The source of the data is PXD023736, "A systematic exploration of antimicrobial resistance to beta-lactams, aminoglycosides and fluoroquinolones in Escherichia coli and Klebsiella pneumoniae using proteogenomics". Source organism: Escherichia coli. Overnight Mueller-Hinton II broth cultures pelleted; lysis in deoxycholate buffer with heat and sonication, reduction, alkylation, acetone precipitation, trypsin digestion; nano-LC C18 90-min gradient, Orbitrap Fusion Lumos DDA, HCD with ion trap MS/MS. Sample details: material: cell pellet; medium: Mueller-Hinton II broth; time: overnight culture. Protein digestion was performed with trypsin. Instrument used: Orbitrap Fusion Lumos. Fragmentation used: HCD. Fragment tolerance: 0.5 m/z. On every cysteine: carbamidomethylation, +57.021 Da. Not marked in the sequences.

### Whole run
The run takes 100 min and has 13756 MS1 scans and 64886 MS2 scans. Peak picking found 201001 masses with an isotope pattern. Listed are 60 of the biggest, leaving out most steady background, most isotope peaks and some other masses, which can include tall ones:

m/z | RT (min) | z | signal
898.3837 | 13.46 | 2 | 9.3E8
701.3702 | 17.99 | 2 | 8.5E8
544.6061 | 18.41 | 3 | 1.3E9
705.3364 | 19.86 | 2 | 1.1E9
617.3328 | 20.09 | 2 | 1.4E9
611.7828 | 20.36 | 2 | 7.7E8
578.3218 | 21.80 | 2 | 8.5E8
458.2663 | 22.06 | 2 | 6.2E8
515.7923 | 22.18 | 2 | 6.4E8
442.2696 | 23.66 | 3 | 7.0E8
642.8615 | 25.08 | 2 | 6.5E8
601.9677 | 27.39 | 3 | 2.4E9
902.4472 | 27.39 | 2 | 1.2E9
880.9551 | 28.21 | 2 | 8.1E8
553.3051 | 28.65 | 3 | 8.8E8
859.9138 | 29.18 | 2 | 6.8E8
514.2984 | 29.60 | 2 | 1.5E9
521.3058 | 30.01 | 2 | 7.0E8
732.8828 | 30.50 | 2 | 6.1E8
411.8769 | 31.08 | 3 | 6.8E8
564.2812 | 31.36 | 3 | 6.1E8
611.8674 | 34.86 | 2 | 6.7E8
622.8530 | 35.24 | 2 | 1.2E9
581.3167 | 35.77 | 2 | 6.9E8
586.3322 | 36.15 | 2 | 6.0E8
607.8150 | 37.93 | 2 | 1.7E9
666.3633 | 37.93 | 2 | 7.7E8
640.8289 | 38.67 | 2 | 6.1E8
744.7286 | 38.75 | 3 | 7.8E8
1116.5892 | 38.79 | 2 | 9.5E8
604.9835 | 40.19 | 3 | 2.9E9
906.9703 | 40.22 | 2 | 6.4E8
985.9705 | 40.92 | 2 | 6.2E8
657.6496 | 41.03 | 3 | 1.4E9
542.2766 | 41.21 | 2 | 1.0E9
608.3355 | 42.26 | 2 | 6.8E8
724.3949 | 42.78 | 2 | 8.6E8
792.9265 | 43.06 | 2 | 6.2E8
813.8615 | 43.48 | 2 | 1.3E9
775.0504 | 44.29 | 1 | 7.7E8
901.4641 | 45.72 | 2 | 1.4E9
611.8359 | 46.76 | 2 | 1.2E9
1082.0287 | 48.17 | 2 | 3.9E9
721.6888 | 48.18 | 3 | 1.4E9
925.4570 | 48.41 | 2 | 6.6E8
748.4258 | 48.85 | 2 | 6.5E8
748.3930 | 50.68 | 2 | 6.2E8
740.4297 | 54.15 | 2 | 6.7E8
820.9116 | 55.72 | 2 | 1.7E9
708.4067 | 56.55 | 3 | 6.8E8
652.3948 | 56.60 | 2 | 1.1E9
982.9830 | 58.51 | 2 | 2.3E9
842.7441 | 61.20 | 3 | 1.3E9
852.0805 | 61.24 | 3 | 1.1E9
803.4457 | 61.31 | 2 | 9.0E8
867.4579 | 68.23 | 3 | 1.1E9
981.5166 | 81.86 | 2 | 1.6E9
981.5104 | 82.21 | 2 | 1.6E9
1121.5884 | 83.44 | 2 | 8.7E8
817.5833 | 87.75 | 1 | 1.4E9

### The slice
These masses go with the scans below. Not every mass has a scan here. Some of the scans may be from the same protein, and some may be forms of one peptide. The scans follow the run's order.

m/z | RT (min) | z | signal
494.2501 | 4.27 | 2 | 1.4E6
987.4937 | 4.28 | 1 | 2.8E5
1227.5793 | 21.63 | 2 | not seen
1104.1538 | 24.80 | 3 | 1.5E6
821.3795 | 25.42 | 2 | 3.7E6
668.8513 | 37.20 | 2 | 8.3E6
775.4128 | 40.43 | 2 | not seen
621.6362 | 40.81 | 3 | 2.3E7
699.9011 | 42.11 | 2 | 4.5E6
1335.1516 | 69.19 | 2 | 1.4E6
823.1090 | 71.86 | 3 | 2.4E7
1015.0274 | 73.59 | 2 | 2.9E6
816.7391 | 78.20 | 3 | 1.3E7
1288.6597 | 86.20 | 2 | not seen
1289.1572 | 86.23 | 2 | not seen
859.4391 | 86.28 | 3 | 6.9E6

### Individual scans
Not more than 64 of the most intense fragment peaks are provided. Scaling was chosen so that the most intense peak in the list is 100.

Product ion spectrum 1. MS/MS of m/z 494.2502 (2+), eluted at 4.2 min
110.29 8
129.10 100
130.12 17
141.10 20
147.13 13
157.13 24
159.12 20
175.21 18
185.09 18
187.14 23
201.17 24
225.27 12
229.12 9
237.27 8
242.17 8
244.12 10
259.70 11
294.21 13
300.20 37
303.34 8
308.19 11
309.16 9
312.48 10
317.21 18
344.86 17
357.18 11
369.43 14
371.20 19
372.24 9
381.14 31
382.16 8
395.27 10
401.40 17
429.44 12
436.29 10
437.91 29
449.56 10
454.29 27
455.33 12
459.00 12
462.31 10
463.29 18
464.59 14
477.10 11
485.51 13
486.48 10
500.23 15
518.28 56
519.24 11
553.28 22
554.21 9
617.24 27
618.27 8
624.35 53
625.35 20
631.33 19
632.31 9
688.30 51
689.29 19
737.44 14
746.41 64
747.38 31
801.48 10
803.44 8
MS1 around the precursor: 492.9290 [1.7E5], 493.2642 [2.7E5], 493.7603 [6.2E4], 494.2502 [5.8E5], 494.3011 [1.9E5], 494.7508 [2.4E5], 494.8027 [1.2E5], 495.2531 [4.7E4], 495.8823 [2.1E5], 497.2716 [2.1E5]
Interpretation: ADIAVHSM[Oxidation]K
Estimated confidence: 0.99
Protein: Porphobilinogen deaminase (hemC, Q8XAP3)
Matched peaks:
y1-H2O	129.10
y1	147.13
a2	159.12
b2	187.14
y4++	259.70
y2	294.21
b3	300.20
y6++	344.86
b4	371.20
y3	381.14
y3 iso1	382.16
y7++	401.40
parent-H2O++	485.51
y4-H2O	500.23
y4	518.28
y4 iso1	519.24
y5	617.24
y5 iso1	618.27
y6	688.30
y6 iso1	689.29
y7	801.48

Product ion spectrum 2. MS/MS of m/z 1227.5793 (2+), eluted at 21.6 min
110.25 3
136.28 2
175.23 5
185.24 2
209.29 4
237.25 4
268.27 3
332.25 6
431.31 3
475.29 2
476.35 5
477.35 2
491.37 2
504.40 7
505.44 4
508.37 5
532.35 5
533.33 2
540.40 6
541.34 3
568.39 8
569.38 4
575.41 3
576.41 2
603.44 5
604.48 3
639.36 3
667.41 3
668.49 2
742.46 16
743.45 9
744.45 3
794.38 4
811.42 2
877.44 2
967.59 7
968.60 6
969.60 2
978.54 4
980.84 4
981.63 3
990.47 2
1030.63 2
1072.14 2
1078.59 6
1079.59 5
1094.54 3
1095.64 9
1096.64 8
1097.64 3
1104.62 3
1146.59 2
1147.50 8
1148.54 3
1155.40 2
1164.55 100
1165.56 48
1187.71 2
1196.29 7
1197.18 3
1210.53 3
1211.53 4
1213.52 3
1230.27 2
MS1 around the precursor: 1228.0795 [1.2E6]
Interpretation: ALM[Oxidation]VHVGGDNM[Oxidation]SDQPKPLGGGGER
Estimated confidence: 0.99
Protein: Superoxide dismutase [Cu-Zn] (sodC, P0AGD2)
Matched peaks:
Imm-H	110.25
y1	175.23
b2	185.24
b3	332.25
b4	431.31
y5	475.29
y6	532.35
a5	540.40
b5	568.39
b5 iso1	569.38
a6	639.36
b6	667.41
y8	742.46
y8 iso1	743.45
y10	967.59
y11-NH3	1078.59
y11-NH3 iso1	1079.59
y11	1095.64
y11 iso1	1096.64

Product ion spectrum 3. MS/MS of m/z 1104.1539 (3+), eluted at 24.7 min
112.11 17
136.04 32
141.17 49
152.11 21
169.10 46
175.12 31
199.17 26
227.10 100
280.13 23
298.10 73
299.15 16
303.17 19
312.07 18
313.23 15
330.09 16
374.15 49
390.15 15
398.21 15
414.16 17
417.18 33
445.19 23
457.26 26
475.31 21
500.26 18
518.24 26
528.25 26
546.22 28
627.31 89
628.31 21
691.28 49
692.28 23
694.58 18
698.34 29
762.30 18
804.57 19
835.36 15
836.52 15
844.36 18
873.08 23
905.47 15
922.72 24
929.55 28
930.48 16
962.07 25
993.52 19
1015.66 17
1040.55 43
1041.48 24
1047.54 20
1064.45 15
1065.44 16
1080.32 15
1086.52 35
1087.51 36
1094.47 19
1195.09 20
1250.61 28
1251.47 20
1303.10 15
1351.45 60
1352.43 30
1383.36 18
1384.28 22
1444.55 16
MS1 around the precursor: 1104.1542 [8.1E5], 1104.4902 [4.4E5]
Interpretation: APEFTPSQTEEGDLHYGHGEAGTHAPGM[Oxidation]SQR
Estimated confidence: 0.90
Protein: Hydrogenase maturation factor HypB (hypB, P0AAN3)
Matched peaks:
Imm-Y	136.04
a2	141.17
y2++	152.11
b2	169.10
y1	175.12
b3-H2O	280.13
b3	298.10
y2	303.17
y3	390.15
a4	417.18
b4	445.19
a5	518.24
b5-H2O	528.25
b5	546.22
y6	691.28
y6 iso1	692.28
y7	762.30
y16++	836.52
y26+++	922.72
y20++	1047.54
y26++	1383.36

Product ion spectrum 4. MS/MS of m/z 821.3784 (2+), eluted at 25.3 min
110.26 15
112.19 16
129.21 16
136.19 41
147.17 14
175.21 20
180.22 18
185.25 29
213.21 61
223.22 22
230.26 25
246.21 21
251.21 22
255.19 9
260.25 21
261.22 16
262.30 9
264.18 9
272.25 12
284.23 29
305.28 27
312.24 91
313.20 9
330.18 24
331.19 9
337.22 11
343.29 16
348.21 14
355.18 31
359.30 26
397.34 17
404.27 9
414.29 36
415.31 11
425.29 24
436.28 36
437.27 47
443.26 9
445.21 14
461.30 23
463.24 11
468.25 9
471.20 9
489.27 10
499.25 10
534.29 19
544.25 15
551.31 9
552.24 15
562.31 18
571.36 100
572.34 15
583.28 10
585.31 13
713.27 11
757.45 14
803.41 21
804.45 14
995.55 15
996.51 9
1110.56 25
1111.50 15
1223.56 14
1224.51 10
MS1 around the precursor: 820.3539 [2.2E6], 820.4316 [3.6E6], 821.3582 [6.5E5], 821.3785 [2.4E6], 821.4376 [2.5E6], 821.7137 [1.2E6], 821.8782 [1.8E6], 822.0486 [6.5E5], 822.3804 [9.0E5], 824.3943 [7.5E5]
Interpretation: GCHLDAQM[Oxidation]IADAAPR
Estimated confidence: 0.90
Protein: Hydrogenase maturation factor HypB (hypB, P0AAN3)
Matched peaks:
Imm-H	110.26
y1	175.21
y2-NH3	255.19
y2	272.25
b3-H2O	337.22
y3	343.29
b3	355.18
y4-NH3	397.34
y4	414.29
y4 iso1	415.31
b4	468.25
b5	583.28
y7 or y13++	713.27

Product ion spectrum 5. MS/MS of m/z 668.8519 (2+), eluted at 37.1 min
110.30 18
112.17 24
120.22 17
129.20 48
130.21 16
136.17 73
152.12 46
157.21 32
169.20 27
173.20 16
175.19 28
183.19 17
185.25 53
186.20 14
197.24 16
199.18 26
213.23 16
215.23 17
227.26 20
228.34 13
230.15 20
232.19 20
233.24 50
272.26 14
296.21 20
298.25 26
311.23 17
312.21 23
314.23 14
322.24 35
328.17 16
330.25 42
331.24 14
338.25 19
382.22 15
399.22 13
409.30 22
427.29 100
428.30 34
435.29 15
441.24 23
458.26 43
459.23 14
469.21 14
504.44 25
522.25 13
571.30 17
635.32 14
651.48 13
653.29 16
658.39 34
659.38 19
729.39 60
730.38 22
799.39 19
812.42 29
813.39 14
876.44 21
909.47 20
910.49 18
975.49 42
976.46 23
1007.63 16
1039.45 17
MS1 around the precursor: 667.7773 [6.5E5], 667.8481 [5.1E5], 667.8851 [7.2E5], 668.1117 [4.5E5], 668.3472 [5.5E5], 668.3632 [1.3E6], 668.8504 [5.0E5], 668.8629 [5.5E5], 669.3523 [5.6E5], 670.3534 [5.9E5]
Interpretation: ALIYM[Oxidation]ASLPEGR
Estimated confidence: 0.99
Protein: HTH-type transcriptional repressor NsrR (nsrR, P0AF65)
Matched peaks:
Imm-Y	136.17
a2	157.21
y1	175.19
b2	185.25
y2	232.19
b3	298.25
y4-NH3	441.24
y4	458.26
y4 iso1	459.23
y5	571.30
y6	658.39
y6 iso1	659.38
y7	729.39
y7 iso1	730.38
y8	876.44
y9	1039.45

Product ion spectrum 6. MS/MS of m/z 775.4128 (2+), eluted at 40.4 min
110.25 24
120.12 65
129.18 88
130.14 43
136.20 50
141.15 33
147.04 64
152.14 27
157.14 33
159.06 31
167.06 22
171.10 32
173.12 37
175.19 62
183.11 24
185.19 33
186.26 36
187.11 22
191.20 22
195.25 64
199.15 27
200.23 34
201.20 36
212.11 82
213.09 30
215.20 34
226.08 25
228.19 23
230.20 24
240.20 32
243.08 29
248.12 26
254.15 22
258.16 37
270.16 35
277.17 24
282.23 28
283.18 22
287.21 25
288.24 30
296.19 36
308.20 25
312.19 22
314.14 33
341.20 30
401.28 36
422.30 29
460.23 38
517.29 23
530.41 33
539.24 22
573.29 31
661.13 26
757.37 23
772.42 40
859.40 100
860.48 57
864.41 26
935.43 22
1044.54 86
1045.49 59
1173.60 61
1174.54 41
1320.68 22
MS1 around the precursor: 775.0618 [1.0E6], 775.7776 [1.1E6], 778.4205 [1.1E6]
Interpretation: GTAFEGKSLEEIIR
Estimated confidence: 0.99
Protein: Superoxide dismutase [Fe] (sodB, P0AGD5)
Matched peaks:
Imm-F	120.12
y1-H2O	157.14
b2	159.06
y1	175.19
b3-H2O	212.11
b3	230.20
y2-H2O	270.16
y2	288.24
y3	401.28
y4	530.41
y11++	661.13
y6	772.42
y7	859.40
y7 iso1	860.48
y9	1044.54
y9 iso1	1045.49
y10	1173.60
y10 iso1	1174.54
y11	1320.68

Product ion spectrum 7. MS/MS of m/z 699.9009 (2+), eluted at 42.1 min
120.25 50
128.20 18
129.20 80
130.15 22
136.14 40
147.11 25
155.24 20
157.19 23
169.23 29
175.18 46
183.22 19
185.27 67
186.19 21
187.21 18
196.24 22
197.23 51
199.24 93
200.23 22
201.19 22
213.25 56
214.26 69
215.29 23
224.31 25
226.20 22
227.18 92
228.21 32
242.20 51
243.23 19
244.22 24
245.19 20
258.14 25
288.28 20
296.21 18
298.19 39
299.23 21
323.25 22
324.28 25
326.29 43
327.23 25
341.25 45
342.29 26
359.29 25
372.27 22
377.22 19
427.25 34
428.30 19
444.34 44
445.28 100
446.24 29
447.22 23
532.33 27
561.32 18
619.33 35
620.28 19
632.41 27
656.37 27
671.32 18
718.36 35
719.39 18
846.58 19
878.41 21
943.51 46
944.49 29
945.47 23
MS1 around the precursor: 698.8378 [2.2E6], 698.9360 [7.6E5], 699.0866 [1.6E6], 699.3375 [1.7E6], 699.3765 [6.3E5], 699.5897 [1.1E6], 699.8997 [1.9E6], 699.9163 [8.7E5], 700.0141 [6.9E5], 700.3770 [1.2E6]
Interpretation: QLVLNLVSSPGSGK
Estimated confidence: 0.98
Protein: Hydrogenase maturation factor HypB (hypB, P0AAN3)
Matched peaks:
y1-H2O	129.20
y1	147.11
a2	214.26
b2	242.20
b3-H2O	323.25
b3-NH3	324.28
b3	341.25
y5	445.28
y5 iso1	446.24
y6	532.33
y7	619.33
y7 iso1	620.28
y8	718.36
y8 iso1	719.39

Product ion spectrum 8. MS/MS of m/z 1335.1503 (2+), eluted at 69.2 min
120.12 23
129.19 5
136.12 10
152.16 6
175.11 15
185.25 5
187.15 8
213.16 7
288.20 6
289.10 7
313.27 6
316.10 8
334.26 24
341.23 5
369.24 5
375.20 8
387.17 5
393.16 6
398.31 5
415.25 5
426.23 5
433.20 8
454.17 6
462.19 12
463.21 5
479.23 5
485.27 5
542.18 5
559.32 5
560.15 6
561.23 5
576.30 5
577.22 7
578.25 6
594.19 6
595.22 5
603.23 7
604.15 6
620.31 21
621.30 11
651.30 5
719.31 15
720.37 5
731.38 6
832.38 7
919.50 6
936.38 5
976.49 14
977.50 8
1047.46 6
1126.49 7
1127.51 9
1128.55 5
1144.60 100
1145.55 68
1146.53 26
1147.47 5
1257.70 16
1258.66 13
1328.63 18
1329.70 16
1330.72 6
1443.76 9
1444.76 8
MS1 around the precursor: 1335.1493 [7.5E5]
Interpretation: DAFVSNNYDSLDALPAGSIVGTSSLR
Estimated confidence: 0.99
Protein: Porphobilinogen deaminase (hemC, Q8XAP3)
Matched peaks:
Imm-F	120.12
Imm-Y	136.12
y1	175.11
b2	187.15
y2	288.20
b3-H2O	316.10
b3	334.26
y3	375.20
b4-H2O	415.25
b4	433.20
y4	462.19
y4 iso1	463.21
y6-NH3	603.23
y6	620.31
y6 iso1	621.30
y7	719.31
b7-NH3	731.38
y8	832.38
y9	919.50
y10	976.49
y10 iso1	977.50
y11	1047.46
y12-NH3	1127.51
y12-NH3 iso1	1128.55
y12	1144.60
y12 iso1	1145.55
y13	1257.70
y13 iso1	1258.66
y14	1328.63
y14 iso1	1329.70
y15	1443.76
y15 iso1	1444.76

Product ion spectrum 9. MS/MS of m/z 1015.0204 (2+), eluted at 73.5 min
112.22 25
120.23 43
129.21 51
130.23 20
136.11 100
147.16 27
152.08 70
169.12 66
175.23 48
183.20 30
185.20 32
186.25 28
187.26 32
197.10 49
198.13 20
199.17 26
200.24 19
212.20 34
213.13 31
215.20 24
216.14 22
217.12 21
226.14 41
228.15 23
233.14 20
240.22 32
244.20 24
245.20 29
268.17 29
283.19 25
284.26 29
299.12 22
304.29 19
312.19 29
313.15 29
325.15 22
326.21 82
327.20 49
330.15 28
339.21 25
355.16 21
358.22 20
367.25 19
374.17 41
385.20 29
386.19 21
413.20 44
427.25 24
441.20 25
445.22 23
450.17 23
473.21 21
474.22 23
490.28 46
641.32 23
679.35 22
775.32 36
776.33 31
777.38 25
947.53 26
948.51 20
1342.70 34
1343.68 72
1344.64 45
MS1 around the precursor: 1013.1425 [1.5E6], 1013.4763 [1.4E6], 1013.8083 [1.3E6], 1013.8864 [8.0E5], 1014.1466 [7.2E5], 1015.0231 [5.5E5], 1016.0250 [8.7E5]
Interpretation: DVPVEFPQGLGLVTICER
Estimated confidence: 0.90
Protein: Porphobilinogen deaminase (hemC, Q8XAP3)
Matched peaks:
Imm-F	120.23
y1	175.23
a2	187.26
b2-H2O	197.10
b2	215.20
a3	284.26
y2	304.29
b3	312.19
y8	947.53
y8 iso1	948.51
y12	1342.70

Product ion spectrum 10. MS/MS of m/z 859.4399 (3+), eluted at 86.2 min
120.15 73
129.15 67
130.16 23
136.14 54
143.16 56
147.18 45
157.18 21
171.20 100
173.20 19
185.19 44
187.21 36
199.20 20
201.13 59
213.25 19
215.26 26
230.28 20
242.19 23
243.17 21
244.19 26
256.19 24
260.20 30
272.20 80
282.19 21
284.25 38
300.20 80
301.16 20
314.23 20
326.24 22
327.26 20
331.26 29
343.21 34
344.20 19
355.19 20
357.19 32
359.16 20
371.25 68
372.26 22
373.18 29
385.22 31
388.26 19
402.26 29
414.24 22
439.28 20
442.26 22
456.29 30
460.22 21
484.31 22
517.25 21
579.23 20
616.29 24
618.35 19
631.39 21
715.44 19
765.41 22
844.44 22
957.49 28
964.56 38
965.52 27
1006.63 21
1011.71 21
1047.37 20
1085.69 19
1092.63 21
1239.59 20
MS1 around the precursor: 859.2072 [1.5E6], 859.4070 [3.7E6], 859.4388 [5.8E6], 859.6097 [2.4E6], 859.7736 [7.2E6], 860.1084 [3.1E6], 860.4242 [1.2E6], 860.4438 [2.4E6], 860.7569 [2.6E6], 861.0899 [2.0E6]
Interpretation: VAEAIAASFGSFADFKAQFTDAAIK
Estimated confidence: 0.99
Protein: Superoxide dismutase [Fe] (sodB, P0AGD5)
Matched peaks:
Imm-F	120.15
y1-H2O	129.15
a2	143.16
y1	147.18
b2	171.20
y2-H2O	242.19
y2	260.20
a3	272.20
b3-H2O	282.19
b3	300.20
y3-NH3	314.23
y3	331.26
a4	343.21
b8++	357.19
b4	371.25
b4 iso1	372.26
y4	402.26
a5	456.29
b5	484.31
y5	517.25
y6	618.35
y7	765.41
y9	964.56
y9 iso1	965.52
y19++	1011.71
y20++	1047.37
y10	1092.63
y11 or y24++	1239.59

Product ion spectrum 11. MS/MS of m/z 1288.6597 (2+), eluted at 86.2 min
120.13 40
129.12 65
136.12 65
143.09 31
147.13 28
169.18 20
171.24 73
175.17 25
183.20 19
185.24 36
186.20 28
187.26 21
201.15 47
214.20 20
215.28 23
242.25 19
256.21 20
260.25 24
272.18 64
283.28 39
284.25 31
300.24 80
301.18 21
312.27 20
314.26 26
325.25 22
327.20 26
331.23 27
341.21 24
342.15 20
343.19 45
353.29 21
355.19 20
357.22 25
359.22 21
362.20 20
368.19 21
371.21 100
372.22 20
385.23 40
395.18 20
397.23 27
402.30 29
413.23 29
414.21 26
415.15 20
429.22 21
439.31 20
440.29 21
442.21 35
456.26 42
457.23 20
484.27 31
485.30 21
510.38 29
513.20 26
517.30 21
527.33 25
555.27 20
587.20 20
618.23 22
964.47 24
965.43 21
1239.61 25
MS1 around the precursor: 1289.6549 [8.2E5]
Same neutral mass as scan 10, at another charge and at about the same time. Shared peaks include scan 10's b5, y1, y2, y3, y4, y5, y6 and y9.
Interpretation: VAEAIAASFGSFADFKAQFTDAAIK
Estimated confidence: 0.99
Protein: Superoxide dismutase [Fe] (sodB, P0AGD5)
Matched peaks:
Imm-F	120.13
y1-H2O	129.12
a2	143.09
y1	147.13
b2	171.24
y2-H2O	242.25
y2	260.25
a3	272.18
b3	300.24
y3-NH3	314.26
y3	331.23
a4	343.19
b4-H2O	353.29
b4	371.21
b4 iso1	372.22
y4-NH3	385.23
y4	402.30
a5	456.26
b5	484.27
y5	517.30
a6	527.33
b6	555.27
y6	618.23
y9	964.47
y11	1239.61

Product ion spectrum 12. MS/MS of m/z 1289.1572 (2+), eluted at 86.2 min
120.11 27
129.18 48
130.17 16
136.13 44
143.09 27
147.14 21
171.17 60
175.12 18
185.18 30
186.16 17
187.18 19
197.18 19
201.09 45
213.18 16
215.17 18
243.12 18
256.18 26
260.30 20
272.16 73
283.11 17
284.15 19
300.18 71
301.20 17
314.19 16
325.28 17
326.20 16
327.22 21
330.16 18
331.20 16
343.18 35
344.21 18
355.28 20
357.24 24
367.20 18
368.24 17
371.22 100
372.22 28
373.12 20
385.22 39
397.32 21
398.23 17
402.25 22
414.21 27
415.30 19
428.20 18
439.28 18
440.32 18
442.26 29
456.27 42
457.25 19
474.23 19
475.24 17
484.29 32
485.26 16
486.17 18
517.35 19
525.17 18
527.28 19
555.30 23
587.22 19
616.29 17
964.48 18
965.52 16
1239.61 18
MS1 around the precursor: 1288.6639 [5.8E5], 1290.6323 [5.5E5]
Interpretation: VAEAIAASFGSFADFKAQFTDAAIK as its M+1 isotope
Estimated confidence: 0.99
Protein: Superoxide dismutase [Fe] (sodB, P0AGD5)
Matched peaks:
Imm-F	120.11
y1-H2O	129.18
a2	143.09
y1	147.14
b2	171.17
y2	260.30
a3	272.16
b3	300.18
y3-NH3	314.19
y3	331.20
a4	343.18
b4	371.22
b4 iso1	372.22
y4-NH3	385.22
y4	402.25
a5	456.27
b5	484.29
y5	517.35
a6	527.28
b6	555.30
y9	964.48
y11	1239.61

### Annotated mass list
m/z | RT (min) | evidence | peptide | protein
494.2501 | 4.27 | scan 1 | ADIAVHSM[Oxidation]K | hemC
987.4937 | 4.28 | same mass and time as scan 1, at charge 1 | ADIAVHSM[Oxidation]K | hemC
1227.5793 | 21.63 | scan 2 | ALM[Oxidation]VHVGGDNM[Oxidation]SDQPKPLGGGGER | sodC
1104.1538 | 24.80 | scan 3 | APEFTPSQTEEGDLHYGHGEAGTHAPGM[Oxidation]SQR | hypB
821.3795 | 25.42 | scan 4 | GCHLDAQM[Oxidation]IADAAPR | hypB
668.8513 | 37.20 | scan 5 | ALIYM[Oxidation]ASLPEGR | nsrR
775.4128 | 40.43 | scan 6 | GTAFEGKSLEEIIR | sodB
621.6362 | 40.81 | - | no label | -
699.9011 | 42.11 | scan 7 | QLVLNLVSSPGSGK | hypB
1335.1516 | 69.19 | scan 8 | DAFVSNNYDSLDALPAGSIVGTSSLR | hemC
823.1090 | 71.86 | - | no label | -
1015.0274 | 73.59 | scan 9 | DVPVEFPQGLGLVTICER | hemC
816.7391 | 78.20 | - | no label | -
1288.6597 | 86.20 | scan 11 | VAEAIAASFGSFADFKAQFTDAAIK | sodB
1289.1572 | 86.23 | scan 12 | VAEAIAASFGSFADFKAQFTDAAIK as its M+1 isotope | sodB
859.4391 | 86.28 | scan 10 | VAEAIAASFGSFADFKAQFTDAAIK | sodB

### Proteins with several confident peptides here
- Scans 1, 8 and 9: 3 peptides of Porphobilinogen deaminase (hemC, Q8XAP3). These scans cover residues 75-101 and 106-131 of its 313 residues.
- Scans 3, 4 and 7: 3 peptides of Hydrogenase maturation factor HypB (hypB, P0AAN3). These scans cover residues 45-75, 104-117 and 165-179 of its 290 residues.
- Scans 6, 10, 11 and 12: 2 peptides of Superoxide dismutase [Fe] (sodB, P0AGD5). These scans cover residues 45-58 and 93-117 of its 193 residues.